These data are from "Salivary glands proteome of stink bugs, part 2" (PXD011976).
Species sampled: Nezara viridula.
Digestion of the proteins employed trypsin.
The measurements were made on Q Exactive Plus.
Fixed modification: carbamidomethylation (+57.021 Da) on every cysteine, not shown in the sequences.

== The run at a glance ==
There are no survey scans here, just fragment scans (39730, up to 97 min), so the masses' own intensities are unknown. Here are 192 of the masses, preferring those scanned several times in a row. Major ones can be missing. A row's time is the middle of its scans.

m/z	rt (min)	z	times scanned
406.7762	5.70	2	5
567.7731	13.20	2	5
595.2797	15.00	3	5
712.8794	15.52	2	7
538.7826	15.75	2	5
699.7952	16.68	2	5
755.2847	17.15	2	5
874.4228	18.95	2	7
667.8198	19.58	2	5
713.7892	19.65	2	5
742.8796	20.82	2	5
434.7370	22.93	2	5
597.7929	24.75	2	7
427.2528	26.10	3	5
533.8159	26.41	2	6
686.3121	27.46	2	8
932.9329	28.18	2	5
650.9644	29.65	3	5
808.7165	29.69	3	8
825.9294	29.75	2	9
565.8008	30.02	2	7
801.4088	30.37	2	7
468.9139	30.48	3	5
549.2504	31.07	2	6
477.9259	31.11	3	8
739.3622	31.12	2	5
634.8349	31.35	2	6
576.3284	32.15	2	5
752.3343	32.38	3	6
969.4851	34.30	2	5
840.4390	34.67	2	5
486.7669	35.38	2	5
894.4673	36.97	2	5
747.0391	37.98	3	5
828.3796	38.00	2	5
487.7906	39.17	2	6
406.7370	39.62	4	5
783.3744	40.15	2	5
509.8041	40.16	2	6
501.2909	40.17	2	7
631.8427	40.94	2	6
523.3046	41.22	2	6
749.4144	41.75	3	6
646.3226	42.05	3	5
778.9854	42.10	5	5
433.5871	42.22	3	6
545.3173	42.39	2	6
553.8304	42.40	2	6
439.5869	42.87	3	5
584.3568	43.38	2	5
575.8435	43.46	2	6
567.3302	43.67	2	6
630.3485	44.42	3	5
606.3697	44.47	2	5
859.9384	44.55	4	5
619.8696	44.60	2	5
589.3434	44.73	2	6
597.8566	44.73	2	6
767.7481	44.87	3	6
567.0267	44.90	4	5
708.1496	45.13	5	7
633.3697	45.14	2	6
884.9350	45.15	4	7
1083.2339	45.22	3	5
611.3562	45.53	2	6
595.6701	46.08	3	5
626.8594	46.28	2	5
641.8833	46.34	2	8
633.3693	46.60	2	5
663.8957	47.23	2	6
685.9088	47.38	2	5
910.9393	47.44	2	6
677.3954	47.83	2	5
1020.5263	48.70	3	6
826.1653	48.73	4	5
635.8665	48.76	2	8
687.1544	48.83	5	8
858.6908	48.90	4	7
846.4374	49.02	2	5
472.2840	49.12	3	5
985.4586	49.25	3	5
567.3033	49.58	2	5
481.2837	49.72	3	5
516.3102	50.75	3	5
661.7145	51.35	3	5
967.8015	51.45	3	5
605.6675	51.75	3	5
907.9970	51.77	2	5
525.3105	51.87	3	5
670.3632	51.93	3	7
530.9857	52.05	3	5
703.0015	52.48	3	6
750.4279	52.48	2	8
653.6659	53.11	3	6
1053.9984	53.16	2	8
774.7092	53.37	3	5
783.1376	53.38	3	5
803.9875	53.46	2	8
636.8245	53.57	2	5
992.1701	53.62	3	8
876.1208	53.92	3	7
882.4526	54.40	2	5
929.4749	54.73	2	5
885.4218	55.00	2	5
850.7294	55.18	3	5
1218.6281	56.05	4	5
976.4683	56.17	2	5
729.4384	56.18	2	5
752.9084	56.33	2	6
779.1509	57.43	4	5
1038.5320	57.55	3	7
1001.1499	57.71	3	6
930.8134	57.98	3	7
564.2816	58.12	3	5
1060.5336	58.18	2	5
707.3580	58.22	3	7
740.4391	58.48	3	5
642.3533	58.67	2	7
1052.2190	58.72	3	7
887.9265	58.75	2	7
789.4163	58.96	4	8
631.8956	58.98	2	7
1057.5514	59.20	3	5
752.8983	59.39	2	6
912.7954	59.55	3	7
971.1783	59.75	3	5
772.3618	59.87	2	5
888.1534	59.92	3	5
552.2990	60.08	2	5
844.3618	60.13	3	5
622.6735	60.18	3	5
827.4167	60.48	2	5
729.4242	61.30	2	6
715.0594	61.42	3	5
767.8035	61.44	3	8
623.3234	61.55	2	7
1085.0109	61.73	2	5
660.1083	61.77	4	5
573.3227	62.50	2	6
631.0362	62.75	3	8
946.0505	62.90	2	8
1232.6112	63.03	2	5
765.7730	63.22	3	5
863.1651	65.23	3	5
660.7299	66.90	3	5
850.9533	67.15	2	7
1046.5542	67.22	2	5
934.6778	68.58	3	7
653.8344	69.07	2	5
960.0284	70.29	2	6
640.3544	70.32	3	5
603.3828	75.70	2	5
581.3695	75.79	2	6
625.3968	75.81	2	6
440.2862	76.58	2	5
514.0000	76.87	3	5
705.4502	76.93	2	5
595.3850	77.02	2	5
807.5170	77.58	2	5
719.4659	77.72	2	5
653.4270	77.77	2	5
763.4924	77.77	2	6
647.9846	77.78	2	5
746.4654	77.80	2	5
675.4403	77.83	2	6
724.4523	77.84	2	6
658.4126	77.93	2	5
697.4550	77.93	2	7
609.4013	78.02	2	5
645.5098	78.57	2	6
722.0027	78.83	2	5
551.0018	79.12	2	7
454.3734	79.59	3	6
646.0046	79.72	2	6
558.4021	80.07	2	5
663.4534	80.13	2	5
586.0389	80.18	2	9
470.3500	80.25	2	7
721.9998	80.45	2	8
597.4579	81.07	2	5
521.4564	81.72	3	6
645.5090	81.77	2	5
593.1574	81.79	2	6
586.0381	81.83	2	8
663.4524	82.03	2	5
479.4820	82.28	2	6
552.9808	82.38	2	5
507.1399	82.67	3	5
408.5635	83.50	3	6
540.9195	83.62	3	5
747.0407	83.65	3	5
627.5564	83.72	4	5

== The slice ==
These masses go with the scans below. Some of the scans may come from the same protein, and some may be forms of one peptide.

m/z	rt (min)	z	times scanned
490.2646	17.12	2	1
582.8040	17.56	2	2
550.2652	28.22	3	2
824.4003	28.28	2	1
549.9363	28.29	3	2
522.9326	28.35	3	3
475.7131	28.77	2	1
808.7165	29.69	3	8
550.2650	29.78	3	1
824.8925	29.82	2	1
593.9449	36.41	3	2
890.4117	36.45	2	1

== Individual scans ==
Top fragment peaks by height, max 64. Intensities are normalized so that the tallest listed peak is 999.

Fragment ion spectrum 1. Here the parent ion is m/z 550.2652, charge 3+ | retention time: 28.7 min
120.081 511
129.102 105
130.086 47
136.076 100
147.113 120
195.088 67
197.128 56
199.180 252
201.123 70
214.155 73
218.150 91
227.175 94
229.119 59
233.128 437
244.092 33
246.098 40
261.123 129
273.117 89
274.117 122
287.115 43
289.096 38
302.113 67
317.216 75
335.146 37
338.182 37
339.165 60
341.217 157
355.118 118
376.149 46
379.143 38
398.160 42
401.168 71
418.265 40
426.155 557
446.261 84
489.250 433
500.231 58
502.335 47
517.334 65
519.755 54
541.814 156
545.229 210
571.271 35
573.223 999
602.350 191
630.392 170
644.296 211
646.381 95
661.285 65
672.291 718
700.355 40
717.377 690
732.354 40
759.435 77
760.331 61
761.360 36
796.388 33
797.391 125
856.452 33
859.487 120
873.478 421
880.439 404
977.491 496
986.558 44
Marked peaks: 147.113: y(1), 218.150: y(2), 317.216: y(3), 446.261: y(4), 602.350: y(6), 717.377: y(7), 880.439: y(8), 977.491: y(9), 489.250: y(9)(2+), 195.088: b(2), 355.118: b(3), 426.155: b(4), 573.223: b(5), 287.115: b(5)(2+), 672.291: b(6), 129.102: y(1)-18, 130.086: y(1)-17, 201.123: y(2)-17, 700.355: y(7)-17, 398.160: a(4), 545.229: a(5), 644.296: a(6), 197.128: internal VP, 229.119: internal VE, 233.128: internal PY-28, 261.123: internal PY, 289.096: internal GCA, 376.149: internal PYN(+0.98), 379.143: internal CAF, 401.168: internal N(+0.98)GVE, 661.285: internal PYN(+0.98)GVE, 120.081: Imm-F, 136.076: Imm-Y
Proposed sequence: HGCAFVPYN(+0.98)GVEVAK
Est. probability: 99%
Not ruled out: n/a

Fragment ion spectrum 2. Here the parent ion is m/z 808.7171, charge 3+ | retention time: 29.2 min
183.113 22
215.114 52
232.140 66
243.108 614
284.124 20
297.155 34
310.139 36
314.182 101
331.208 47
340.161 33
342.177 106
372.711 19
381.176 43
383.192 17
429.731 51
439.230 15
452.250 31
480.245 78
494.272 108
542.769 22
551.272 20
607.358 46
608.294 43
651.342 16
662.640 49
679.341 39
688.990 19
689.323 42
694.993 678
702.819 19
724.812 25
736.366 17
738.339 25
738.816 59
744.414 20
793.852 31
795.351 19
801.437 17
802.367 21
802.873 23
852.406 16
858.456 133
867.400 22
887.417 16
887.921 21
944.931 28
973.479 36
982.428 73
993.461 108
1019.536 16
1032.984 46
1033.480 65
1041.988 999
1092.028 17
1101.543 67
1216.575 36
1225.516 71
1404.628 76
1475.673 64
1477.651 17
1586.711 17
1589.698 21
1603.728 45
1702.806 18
Marked peaks: 232.140: y(2), 331.208: y(3), 494.272: y(4), 607.358: y(5), 744.414: y(6), 372.711: y(6)(2+), 801.437: y(7), 858.456: y(8), 429.731: y(8)(2+), 973.479: y(9), 1101.543: y(10), 551.272: y(10)(2+), 1216.575: y(11), 1404.628: y(13), 702.819: y(13)(2+), 1475.673: y(14), 738.339: y(14)(2+), 1603.728: y(15), 802.367: y(15)(2+), 1702.806: y(16), 887.417: y(17)(2+), 944.931: y(18)(2+), 993.461: y(19)(2+), 1041.988: y(20)(2+), 243.108: b(3), 342.177: b(4), 439.230: b(5), 314.182: y(3)-17, 1586.711: y(15)-17, 793.852: y(15)-17(2+), 1032.984: y(20)-18(2+), 1033.480: y(20)-17(2+), 215.114: a(3), 284.124: internal PDA, 310.139: internal PPD, 381.176: internal PPDA, 383.192: internal PDAV, 480.245: internal PPDAV, 802.873: y(15)(2+) isotope, 887.921: y(17)(2+) isotope
Proposed sequence: GGQVPPDAVQAGMDQDGGHIYVGR
Est. probability: 99%
Not ruled out: n/a

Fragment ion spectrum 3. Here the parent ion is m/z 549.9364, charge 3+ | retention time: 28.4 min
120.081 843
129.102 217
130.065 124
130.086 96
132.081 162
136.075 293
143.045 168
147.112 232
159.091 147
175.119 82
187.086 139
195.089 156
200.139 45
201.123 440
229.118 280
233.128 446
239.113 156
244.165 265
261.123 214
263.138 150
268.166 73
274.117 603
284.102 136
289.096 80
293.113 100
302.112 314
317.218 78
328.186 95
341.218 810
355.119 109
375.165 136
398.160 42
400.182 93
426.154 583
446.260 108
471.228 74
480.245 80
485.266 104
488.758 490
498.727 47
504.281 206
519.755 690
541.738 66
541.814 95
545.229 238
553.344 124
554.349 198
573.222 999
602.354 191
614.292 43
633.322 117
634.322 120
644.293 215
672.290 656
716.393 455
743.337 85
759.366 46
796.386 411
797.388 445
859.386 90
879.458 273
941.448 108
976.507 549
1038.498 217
Compared with scan 1, the neutral mass is about 0.99 Da lighter. Shared peaks include scan 1's b(3), b(4), b(5), b(6), y(1), y(3), y(4) and y(6). Shifted by that mass, divided by the ion's charge: scan 1's y(7) to 716.393, y(8) to 879.458, y(9) to 976.507, y(9)(2+) to 488.758.
Marked peaks: 147.112: y(1), 317.218: y(3), 446.260: y(4), 602.354: y(6), 716.393: y(7), 879.458: y(8), 976.507: y(9), 488.758: y(9)(2+), 195.089: b(2), 355.119: b(3), 426.154: b(4), 573.222: b(5), 672.290: b(6), 129.102: y(1)-18, 130.086: y(1)-17, 200.139: y(2)-18, 201.123: y(2)-17, 480.245: y(9)-17(2+), 398.160: a(4), 545.229: a(5), 644.293: a(6), 229.118: internal VE, 233.128: internal PY-28, 261.123: internal PY, 289.096: internal GCA, 328.186: internal VEV, 375.165: internal PYN, 400.182: internal NGVE, 120.081: Imm-F, 136.075: Imm-Y
Proposed sequence: HGCAFVPYNGVEVAK
Est. probability: 99%
Not ruled out: n/a

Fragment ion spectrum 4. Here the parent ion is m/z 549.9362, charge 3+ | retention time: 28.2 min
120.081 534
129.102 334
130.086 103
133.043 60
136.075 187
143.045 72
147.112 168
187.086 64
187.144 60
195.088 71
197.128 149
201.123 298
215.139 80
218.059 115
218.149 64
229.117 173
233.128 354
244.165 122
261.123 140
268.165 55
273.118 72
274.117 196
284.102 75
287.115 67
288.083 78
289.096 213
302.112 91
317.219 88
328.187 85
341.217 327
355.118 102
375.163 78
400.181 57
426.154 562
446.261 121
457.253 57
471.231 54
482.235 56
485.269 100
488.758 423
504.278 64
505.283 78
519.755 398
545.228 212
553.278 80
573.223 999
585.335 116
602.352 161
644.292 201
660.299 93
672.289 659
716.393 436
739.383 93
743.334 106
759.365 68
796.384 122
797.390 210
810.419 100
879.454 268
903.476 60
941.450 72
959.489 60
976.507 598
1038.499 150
Same precursor as scan 3 and at about the same time. Shared peaks include that scan's y(1), y(3), y(4), y(6), y(7), y(8), y(9) and y(9)(2+).
Marked peaks: 147.112: y(1), 218.149: y(2), 317.219: y(3), 446.261: y(4), 602.352: y(6), 716.393: y(7), 879.454: y(8), 976.507: y(9), 488.758: y(9)(2+), 195.088: b(2), 355.118: b(3), 426.154: b(4), 573.223: b(5), 287.115: b(5)(2+), 672.289: b(6), 129.102: y(1)-18, 130.086: y(1)-17, 201.123: y(2)-17, 959.489: y(9)-17, 545.228: a(5), 644.292: a(6), 197.128: internal VP, 229.117: internal VE, 233.128: internal PY-28, 261.123: internal PY, 328.187: internal VEV, 375.163: internal PYN, 400.181: internal NGVE, 660.299: internal PYNGVE, 120.081: Imm-F, 133.043: Imm-C(cam), 136.075: Imm-Y
Proposed sequence: HGCAFVPYNGVEVAK
Est. probability: 99%
Not ruled out: n/a
Another precursor seems to contribute: CGAASVAGFMK/2 at m/z 549.76, with 218.059: b(2), 289.096: b(3), 553.278: y(5), 739.383: y(7), 810.419: y(8)

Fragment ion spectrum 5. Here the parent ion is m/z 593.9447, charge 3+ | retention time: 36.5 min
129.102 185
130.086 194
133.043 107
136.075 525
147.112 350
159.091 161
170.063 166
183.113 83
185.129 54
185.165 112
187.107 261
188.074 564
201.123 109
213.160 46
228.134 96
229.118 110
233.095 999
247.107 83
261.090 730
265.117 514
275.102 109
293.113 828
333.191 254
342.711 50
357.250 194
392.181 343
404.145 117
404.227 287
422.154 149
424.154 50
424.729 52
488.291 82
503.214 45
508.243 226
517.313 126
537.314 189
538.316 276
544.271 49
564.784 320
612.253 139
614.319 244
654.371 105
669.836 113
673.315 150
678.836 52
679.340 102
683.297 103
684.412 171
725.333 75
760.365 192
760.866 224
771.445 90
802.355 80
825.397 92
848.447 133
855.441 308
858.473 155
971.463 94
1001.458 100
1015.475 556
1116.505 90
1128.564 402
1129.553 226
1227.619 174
Marked peaks: 147.112: y(1), 333.191: y(2), 404.227: y(3), 517.313: y(4), 654.371: y(5), 855.441: y(7), 1015.475: y(8), 508.243: y(8)(2+), 1128.564: y(9), 564.784: y(9)(2+), 1227.619: y(10), 614.319: y(10)(2+), 678.836: y(11)(2+), 760.365: y(12)(2+), 261.090: b(2), 424.154: b(3), 129.102: y(1)-18, 130.086: y(1)-17, 669.836: y(11)-18(2+), 233.095: a(2), 185.129: internal IA, 185.165: internal VL-28, 201.123: internal EV-28, 213.160: internal VL, 229.118: internal EV, 265.117: internal EY-28, 275.102: internal EY-18, 293.113: internal EY, 392.181: internal YEV, 404.145: internal EYE-18, 422.154: internal EYE, 133.043: Imm-C(cam), 136.075: Imm-Y, 159.091: Imm-W, 760.866: y(12)(2+) isotope
Proposed sequence: MEYEVLCSNHIAWK
Est. probability: 99%
Not ruled out: n/a

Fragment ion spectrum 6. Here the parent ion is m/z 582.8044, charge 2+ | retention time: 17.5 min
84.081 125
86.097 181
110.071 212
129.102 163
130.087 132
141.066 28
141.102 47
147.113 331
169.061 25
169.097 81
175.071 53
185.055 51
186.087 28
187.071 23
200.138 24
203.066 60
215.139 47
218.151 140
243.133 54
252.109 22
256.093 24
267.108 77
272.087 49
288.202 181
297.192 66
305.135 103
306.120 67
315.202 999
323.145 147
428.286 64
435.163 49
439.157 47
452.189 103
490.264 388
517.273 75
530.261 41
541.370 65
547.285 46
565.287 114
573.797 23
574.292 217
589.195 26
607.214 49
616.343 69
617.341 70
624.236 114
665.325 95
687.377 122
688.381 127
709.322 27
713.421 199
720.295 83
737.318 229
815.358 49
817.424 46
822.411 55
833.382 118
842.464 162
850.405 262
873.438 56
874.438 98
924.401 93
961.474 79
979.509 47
Marked peaks: 147.113: y(1), 218.151: y(2), 315.202: y(3), 428.286: y(4), 541.370: y(5), 713.421: y(7), 842.464: y(8), 490.264: y(9)(2+), 547.285: y(10)(2+), 186.087: b(2), 323.145: b(3), 452.189: b(4), 624.236: b(6), 737.318: b(7), 850.405: b(8), 129.102: y(1)-18, 130.087: y(1)-17, 200.138: y(2)-18, 297.192: y(3)-18, 169.061: b(2)-17, 305.135: b(3)-18, 306.120: b(3)-17, 435.163: b(4)-17, 607.214: b(6)-17, 720.295: b(7)-17, 833.382: b(8)-17, 709.322: a(7), 822.411: a(8), 573.797: precursor-18(2+), 574.292: precursor-17(2+), 141.102: internal PA-28, 169.097: internal PA, 187.071: internal EG, 252.109: internal NH, 267.108: internal HE, 439.157: internal HEGD, 84.081: Imm-K-17, 86.097: Imm-L/I, 110.071: Imm-H
Proposed sequence: ANHEGDLLPAK
Est. probability: 99%
Not ruled out: n/a

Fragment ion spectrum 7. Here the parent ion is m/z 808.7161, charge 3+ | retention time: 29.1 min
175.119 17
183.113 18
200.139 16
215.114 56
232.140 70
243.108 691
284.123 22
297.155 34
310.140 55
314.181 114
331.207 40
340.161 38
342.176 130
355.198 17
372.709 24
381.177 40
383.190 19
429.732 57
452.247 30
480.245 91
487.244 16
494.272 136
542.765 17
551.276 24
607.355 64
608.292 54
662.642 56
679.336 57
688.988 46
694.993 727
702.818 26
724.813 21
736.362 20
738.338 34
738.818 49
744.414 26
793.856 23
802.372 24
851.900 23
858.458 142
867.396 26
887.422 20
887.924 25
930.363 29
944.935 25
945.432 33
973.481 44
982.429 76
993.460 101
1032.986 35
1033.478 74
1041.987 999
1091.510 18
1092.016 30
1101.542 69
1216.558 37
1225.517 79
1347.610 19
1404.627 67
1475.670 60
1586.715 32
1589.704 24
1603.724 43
The same precursor as scan 2 and at about the same time. Recurring here: scan 2's y(14), y(14)(2+), y(15), y(15)(2+), y(17)(2+), y(18)(2+), y(19)(2+) and y(20)(2+).
Marked peaks: 175.119: y(1), 232.140: y(2), 331.207: y(3), 494.272: y(4), 607.355: y(5), 744.414: y(6), 372.709: y(6)(2+), 858.458: y(8), 429.732: y(8)(2+), 973.481: y(9), 487.244: y(9)(2+), 1101.542: y(10), 551.276: y(10)(2+), 1216.558: y(11), 1347.610: y(12), 1404.627: y(13), 702.818: y(13)(2+), 1475.670: y(14), 738.338: y(14)(2+), 1603.724: y(15), 802.372: y(15)(2+), 851.900: y(16)(2+), 887.422: y(17)(2+), 944.935: y(18)(2+), 993.460: y(19)(2+), 1041.987: y(20)(2+), 1091.510: y(21)(2+), 243.108: b(3), 342.176: b(4), 314.181: y(3)-17, 542.765: y(10)-17(2+), 1586.715: y(15)-17, 793.856: y(15)-17(2+), 1032.986: y(20)-18(2+), 1033.478: y(20)-17(2+), 215.114: a(3), 284.123: internal PDA, 310.140: internal PPD, 381.177: internal PPDA, 383.190: internal PDAV, 480.245: internal PPDAV, 887.924: y(17)(2+) isotope, 945.432: y(18)(2+) isotope, 1092.016: y(21)(2+) isotope
Proposed sequence: GGQVPPDAVQAGMDQDGGHIYVGR
Est. probability: 99%
Not ruled out: n/a

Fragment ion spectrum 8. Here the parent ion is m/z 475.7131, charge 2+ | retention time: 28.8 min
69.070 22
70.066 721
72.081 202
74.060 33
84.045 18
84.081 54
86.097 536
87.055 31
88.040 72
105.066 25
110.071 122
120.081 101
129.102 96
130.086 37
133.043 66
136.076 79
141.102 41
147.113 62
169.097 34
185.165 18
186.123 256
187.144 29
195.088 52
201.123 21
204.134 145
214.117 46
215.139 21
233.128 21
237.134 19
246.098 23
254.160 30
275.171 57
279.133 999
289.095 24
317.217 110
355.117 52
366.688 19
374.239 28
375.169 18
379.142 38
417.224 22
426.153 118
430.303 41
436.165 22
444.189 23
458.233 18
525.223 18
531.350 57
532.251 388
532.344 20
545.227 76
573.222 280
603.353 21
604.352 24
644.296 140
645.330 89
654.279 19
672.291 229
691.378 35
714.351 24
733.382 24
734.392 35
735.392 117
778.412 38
Relative to scan 4, the neutral mass is about 697.38 Da lighter. Recurring here: that scan's b(2), b(3), b(4), b(5) and b(6). Moved by the same mass: that scan's y(9) to 279.133 (y(2) here).
Marked peaks: 279.133: y(2), 195.088: b(2), 355.117: b(3), 426.153: b(4), 573.222: b(5), 672.291: b(6), 654.279: b(6)-18, 545.227: a(5), 644.296: a(6), 289.095: internal GCA, 379.142: internal CAF, 436.165: internal GCAF, 70.066: Imm-P, 72.081: Imm-V, 110.071: Imm-H, 120.081: Imm-F, 133.043: Imm-C(cam), 136.076: Imm-Y
Proposed sequence: HGCAFVPY
Est. probability: 90%
Not ruled out: n/a

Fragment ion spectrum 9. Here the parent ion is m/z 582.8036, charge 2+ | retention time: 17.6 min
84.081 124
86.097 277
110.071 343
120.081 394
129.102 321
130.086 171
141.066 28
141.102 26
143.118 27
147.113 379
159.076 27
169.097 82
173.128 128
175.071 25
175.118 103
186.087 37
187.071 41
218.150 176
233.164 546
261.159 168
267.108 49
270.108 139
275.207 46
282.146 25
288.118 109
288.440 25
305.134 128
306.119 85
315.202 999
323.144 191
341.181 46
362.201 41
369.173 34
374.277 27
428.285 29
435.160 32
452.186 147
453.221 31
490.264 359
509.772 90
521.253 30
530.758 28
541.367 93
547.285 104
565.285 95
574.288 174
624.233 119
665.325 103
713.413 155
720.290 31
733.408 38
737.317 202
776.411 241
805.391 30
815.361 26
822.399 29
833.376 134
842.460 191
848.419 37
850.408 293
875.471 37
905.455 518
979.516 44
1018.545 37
Same precursor as scan 6 and at about the same time. Recurring here: that scan's y(2), y(3), y(4), y(5), y(7), y(8), y(9)(2+) and y(10)(2+).
Marked peaks: 147.113: y(1), 218.150: y(2), 315.202: y(3), 428.285: y(4), 541.367: y(5), 713.413: y(7), 842.460: y(8), 979.516: y(9), 490.264: y(9)(2+), 547.285: y(10)(2+), 186.087: b(2), 323.144: b(3), 452.186: b(4), 624.233: b(6), 737.317: b(7), 850.408: b(8), 129.102: y(1)-18, 130.086: y(1)-17, 305.134: b(3)-18, 306.119: b(3)-17, 435.160: b(4)-17, 720.290: b(7)-17, 833.376: b(8)-17, 574.288: precursor-17(2+), 141.102: internal PA-28, 159.076: internal EG-28, 169.097: internal PA, 187.071: internal EG, 267.108: internal HE, 84.081: Imm-K-17, 86.097: Imm-L/I, 110.071: Imm-H
Proposed sequence: ANHEGDLLPAK
Est. probability: 99%
Not ruled out: n/a

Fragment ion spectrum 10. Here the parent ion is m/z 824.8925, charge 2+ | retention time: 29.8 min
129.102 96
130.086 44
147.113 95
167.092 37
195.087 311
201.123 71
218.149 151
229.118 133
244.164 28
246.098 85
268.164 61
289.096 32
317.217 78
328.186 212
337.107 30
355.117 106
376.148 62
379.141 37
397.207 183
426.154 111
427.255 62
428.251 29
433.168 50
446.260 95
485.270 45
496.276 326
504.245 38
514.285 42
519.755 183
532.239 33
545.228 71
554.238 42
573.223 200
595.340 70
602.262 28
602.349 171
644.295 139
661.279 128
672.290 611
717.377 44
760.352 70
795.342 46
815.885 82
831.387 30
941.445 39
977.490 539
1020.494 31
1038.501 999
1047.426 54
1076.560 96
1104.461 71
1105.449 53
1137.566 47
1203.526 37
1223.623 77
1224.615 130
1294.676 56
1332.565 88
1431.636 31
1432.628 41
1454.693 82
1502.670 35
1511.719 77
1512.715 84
The same neutral mass as scan 1, in a different charge state. The peaks in common include that scan's b(6), y(1), y(2), y(3), y(4), y(6), y(7) and y(9).
Marked peaks: 147.113: y(1), 218.149: y(2), 317.217: y(3), 446.260: y(4), 602.349: y(6), 717.377: y(7), 977.490: y(9), 1076.560: y(10), 1223.623: y(11), 1294.676: y(12), 1454.693: y(13), 1511.719: y(14), 195.087: b(2), 355.117: b(3), 426.154: b(4), 573.223: b(5), 672.290: b(6), 1047.426: b(9), 1104.461: b(10), 1203.526: b(11), 602.262: b(11)(2+), 1332.565: b(12), 1431.636: b(13), 1502.670: b(14), 129.102: y(1)-18, 130.086: y(1)-17, 201.123: y(2)-17, 428.251: y(4)-18, 337.107: b(3)-18, 167.092: a(2), 545.228: a(5), 644.295: a(6), 815.885: precursor-18(2+), 229.118: internal VE, 289.096: internal GCA, 328.186: internal VEV, 376.148: internal PYN(+0.98), 379.141: internal CAF, 433.168: internal PYN(+0.98)G, 532.239: internal PYN(+0.98)GV, 661.279: internal PYN(+0.98)GVE, 1432.628: b(13) isotope, 1512.715: y(14) isotope
Proposed sequence: HGCAFVPYN(+0.98)GVEVAK
Est. probability: 99%
Not ruled out: n/a

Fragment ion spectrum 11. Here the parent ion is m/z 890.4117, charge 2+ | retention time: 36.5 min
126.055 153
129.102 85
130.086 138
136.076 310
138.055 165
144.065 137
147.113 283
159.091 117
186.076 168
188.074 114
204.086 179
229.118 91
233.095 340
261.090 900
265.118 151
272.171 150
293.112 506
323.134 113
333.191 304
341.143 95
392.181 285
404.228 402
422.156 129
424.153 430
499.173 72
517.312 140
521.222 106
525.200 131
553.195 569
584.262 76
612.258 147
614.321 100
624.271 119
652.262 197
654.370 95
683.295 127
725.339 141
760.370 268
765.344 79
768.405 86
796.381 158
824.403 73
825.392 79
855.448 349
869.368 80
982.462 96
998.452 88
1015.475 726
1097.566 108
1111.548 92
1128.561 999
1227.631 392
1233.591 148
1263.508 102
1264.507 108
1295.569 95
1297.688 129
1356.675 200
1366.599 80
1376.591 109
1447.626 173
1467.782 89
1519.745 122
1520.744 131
Same neutral mass as scan 5, at another charge and at about the same time. The peaks in common include scan 5's y(4), y(5), y(7), y(8), y(9), y(10), y(10)(2+) and y(12)(2+).
Marked peaks: 147.113: y(1), 333.191: y(2), 404.228: y(3), 517.312: y(4), 654.370: y(5), 768.405: y(6), 855.448: y(7), 1015.475: y(8), 1128.561: y(9), 1227.631: y(10), 614.321: y(10)(2+), 1356.675: y(11), 1519.745: y(12), 760.370: y(12)(2+), 261.090: b(2), 424.153: b(3), 553.195: b(4), 652.262: b(5), 765.344: b(6), 1263.508: b(10), 1376.591: b(11), 1447.626: b(12), 129.102: y(1)-18, 130.086: y(1)-17, 998.452: y(8)-17, 233.095: a(2), 525.200: a(4), 624.271: a(5), 229.118: internal EV, 265.118: internal EY-28, 293.112: internal EY, 392.181: internal YEV, 422.156: internal EYE, 499.173: internal CSNH, 521.222: internal EYEV, 136.076: Imm-Y, 159.091: Imm-W, 1264.507: b(10) isotope, 1520.744: y(12) isotope
Proposed sequence: MEYEVLCSNHIAWK
Est. probability: 99%
Not ruled out: n/a

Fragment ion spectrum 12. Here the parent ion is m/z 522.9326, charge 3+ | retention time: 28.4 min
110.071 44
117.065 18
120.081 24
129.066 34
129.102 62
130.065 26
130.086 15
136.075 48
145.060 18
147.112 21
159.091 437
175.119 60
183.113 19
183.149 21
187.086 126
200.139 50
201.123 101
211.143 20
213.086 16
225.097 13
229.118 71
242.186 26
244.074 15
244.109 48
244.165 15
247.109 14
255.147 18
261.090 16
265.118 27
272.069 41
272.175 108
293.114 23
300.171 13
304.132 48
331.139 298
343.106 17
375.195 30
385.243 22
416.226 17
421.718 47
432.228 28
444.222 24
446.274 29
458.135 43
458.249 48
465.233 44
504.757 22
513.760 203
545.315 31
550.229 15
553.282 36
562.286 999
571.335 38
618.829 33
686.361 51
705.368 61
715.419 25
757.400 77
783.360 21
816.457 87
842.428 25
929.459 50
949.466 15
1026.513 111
Marked peaks: 175.119: y(1), 446.274: y(4), 705.368: y(6), 842.428: y(7), 421.718: y(7)(2+), 929.459: y(8), 465.233: y(8)(2+), 1026.513: y(9), 513.760: y(9)(2+), 562.286: y(10)(2+), 618.829: y(11)(2+), 145.060: b(2), 331.139: b(3), 444.222: b(4), 504.757: y(9)-18(2+), 553.282: y(10)-18(2+), 117.065: a(2), 416.226: a(4), 183.149: internal IP-28, 211.143: internal IP, 225.097: internal SH, 244.109: internal GW, 272.175: internal WI-28, 300.171: internal WI, 110.071: Imm-H, 159.091: Imm-W
Proposed sequence: SGWIPPSHCVGTLR
Est. probability: 99%
Not ruled out: n/a

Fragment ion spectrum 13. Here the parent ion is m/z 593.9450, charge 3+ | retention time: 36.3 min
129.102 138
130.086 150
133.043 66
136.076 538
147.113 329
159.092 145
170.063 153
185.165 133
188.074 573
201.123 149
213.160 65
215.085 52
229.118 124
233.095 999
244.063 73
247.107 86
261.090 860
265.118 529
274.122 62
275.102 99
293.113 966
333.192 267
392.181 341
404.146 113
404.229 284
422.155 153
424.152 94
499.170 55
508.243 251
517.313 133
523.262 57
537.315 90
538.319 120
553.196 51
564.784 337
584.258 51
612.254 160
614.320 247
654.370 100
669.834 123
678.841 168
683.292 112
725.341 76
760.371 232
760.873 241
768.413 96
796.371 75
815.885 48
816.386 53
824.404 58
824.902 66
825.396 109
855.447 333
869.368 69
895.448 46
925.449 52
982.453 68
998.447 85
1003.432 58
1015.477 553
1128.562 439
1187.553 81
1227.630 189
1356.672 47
Same precursor as scan 5 and at about the same time. Recurring here: that scan's y(8), y(8)(2+), y(9), y(9)(2+), y(10), y(10)(2+), y(11)(2+) and y(12)(2+).
Marked peaks: 147.113: y(1), 333.192: y(2), 404.229: y(3), 517.313: y(4), 654.370: y(5), 768.413: y(6), 855.447: y(7), 1015.477: y(8), 508.243: y(8)(2+), 1128.562: y(9), 564.784: y(9)(2+), 1227.630: y(10), 614.320: y(10)(2+), 1356.672: y(11), 678.841: y(11)(2+), 760.371: y(12)(2+), 261.090: b(2), 424.152: b(3), 553.196: b(4), 129.102: y(1)-18, 130.086: y(1)-17, 998.447: y(8)-17, 669.834: y(11)-18(2+), 815.885: y(13)-18(2+), 816.386: y(13)-17(2+), 233.095: a(2), 185.165: internal VL-28, 201.123: internal EV-28, 213.160: internal VL, 229.118: internal EV, 265.118: internal EY-28, 274.122: internal LC, 275.102: internal EY-18, 293.113: internal EY, 392.181: internal YEV, 404.146: internal EYE-18, 422.155: internal EYE, 499.170: internal CSNH, 133.043: Imm-C(cam), 136.076: Imm-Y, 159.092: Imm-W, 760.873: y(12)(2+) isotope
Proposed sequence: MEYEVLCSNHIAWK
Est. probability: 99%
Not ruled out: n/a

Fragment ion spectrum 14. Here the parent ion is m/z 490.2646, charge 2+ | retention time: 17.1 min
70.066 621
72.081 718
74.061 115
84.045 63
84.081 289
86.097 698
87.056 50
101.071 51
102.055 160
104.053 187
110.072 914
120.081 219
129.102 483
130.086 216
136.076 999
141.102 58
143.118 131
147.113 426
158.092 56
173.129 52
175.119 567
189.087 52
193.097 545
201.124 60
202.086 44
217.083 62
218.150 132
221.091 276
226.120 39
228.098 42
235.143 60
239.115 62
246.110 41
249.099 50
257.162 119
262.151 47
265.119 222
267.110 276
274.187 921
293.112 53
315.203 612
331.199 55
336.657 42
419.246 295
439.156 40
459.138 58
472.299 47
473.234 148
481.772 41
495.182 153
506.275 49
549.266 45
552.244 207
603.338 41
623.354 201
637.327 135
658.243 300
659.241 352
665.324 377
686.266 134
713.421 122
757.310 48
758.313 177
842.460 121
Compared with scan 9, the neutral mass is about 185.08 Da lighter. Recurring here: that scan's y(1), y(2), y(3), y(7) and y(8). Moved by the same mass: scan 9's b(4) to 267.110 (b(2) here), b(6) to 439.156 (b(4) here), b(7) to 552.244 (b(5) here), b(8) to 665.324 (b(6) here).
Marked peaks: 147.113: y(1), 218.150: y(2), 315.203: y(3), 713.421: y(7), 842.460: y(8), 267.110: b(2), 439.156: b(4), 552.244: b(5), 665.324: b(6), 129.102: y(1)-18, 130.086: y(1)-17, 201.124: y(2)-17, 249.099: b(2)-18, 239.115: a(2), 637.327: a(6), 70.066: Imm-P, 84.045: Imm-E-18, 84.081: Imm-K-17, 86.097: Imm-L/I, 102.055: Imm-E, 110.072: Imm-H
Proposed sequence: HEGDLLPAK
Est. probability: 99%
Not ruled out: n/a

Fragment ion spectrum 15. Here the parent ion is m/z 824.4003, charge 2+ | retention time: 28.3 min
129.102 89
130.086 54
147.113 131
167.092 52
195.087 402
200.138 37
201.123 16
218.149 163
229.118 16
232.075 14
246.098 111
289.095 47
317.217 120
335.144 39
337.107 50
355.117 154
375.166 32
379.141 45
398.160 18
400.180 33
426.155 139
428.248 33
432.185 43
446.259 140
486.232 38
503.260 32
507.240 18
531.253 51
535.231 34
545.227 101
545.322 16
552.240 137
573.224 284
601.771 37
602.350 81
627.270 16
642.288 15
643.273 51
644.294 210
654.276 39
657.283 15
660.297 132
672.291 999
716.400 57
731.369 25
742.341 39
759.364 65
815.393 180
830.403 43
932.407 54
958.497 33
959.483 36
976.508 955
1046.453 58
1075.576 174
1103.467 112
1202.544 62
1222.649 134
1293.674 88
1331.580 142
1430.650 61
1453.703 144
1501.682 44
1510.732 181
The same neutral mass as scan 4, at another charge and at about the same time. Shared peaks include that scan's b(6), y(1), y(2), y(3), y(4), y(6), y(7) and y(9).
Marked peaks: 147.113: y(1), 218.149: y(2), 317.217: y(3), 446.259: y(4), 545.322: y(5), 602.350: y(6), 716.400: y(7), 976.508: y(9), 1075.576: y(10), 1222.649: y(11), 1293.674: y(12), 1453.703: y(13), 1510.732: y(14), 195.087: b(2), 355.117: b(3), 426.155: b(4), 573.224: b(5), 672.291: b(6), 932.407: b(8), 1046.453: b(9), 1103.467: b(10), 552.240: b(10)(2+), 1202.544: b(11), 601.771: b(11)(2+), 1331.580: b(12), 1430.650: b(13), 1501.682: b(14), 129.102: y(1)-18, 130.086: y(1)-17, 200.138: y(2)-18, 201.123: y(2)-17, 428.248: y(4)-18, 958.497: y(9)-18, 959.483: y(9)-17, 337.107: b(3)-18, 654.276: b(6)-18, 657.283: b(12)-18(2+), 742.341: b(14)-18(2+), 167.092: a(2), 398.160: a(4), 545.227: a(5), 644.294: a(6), 815.393: precursor-18(2+), 229.118: internal VE, 232.075: internal CA, 289.095: internal GCA, 375.166: internal PYN, 379.141: internal CAF, 400.180: internal NGVE, 432.185: internal PYNG, 531.253: internal PYNGV, 660.297: internal PYNGVE
Proposed sequence: HGCAFVPYNGVEVAK
Est. probability: 99%
Not ruled out: n/a

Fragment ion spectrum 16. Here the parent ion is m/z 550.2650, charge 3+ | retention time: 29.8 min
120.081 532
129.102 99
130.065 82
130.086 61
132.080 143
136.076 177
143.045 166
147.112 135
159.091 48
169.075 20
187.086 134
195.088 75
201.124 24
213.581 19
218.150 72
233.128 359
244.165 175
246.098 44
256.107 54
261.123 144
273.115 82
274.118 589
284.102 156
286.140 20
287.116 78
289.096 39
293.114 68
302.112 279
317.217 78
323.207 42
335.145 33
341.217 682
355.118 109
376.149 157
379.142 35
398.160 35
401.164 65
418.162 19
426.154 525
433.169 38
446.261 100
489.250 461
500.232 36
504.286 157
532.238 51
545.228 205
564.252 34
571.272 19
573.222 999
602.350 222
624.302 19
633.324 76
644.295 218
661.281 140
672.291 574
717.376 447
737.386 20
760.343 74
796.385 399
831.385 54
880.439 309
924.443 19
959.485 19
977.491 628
The same precursor as scan 1. The peaks in common include scan 1's y(2), y(3), y(4), y(6), y(7), y(8), y(9) and y(9)(2+).
Marked peaks: 147.112: y(1), 218.150: y(2), 317.217: y(3), 446.261: y(4), 602.350: y(6), 717.376: y(7), 880.439: y(8), 977.491: y(9), 489.250: y(9)(2+), 195.088: b(2), 355.118: b(3), 426.154: b(4), 213.581: b(4)(2+), 573.222: b(5), 287.116: b(5)(2+), 672.291: b(6), 129.102: y(1)-18, 130.086: y(1)-17, 201.124: y(2)-17, 959.485: y(9)-18, 398.160: a(4), 545.228: a(5), 644.295: a(6), 233.128: internal PY-28, 261.123: internal PY, 286.140: internal GVE, 289.096: internal GCA, 376.149: internal PYN(+0.98), 379.142: internal CAF, 401.164: internal N(+0.98)GVE, 433.169: internal PYN(+0.98)G, 532.238: internal PYN(+0.98)GV, 661.281: internal PYN(+0.98)GVE, 120.081: Imm-F, 136.076: Imm-Y
Proposed sequence: HGCAFVPYN(+0.98)GVEVAK
Est. probability: 99%
Not ruled out: n/a

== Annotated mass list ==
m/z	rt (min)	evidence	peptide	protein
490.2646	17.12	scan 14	HEGDLLPAK	Uncharacterized protein (A0A9P0HJN3)
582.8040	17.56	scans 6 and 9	ANHEGDLLPAK	Uncharacterized protein (A0A9P0HJN3)
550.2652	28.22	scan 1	HGCAFVPYN(+0.98)GVEVAK	Uncharacterized protein (A0A9P0HJN3)
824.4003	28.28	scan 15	HGCAFVPYNGVEVAK	Uncharacterized protein (A0A9P0HJN3)
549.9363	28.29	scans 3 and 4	HGCAFVPYNGVEVAK	Uncharacterized protein (A0A9P0HJN3)
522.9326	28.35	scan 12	SGWIPPSHCVGTLR	Uncharacterized protein (A0A9P0HJN3)
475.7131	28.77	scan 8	HGCAFVPY	Uncharacterized protein (A0A9P0HJN3)
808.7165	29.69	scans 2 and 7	GGQVPPDAVQAGMDQDGGHIYVGR	Uncharacterized protein (A0A9P0HJN3)
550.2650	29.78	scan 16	HGCAFVPYN(+0.98)GVEVAK	Uncharacterized protein (A0A9P0HJN3)
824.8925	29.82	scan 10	HGCAFVPYN(+0.98)GVEVAK	Uncharacterized protein (A0A9P0HJN3)
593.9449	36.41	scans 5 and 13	MEYEVLCSNHIAWK	Uncharacterized protein (A0A9P0HJN3)
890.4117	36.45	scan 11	MEYEVLCSNHIAWK	Uncharacterized protein (A0A9P0HJN3)

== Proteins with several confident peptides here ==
- Scans 1, 2, 3, 4, 5, 6, 7, 8, 9, 10, 11, 12, 13, 14, 15 and 16: 7 peptides of Uncharacterized protein (NEZAVI_LOCUS11862, A0A9P0HJN3). These scans cover residues 11-24, 30-64 and 69-97 of its 163 residues.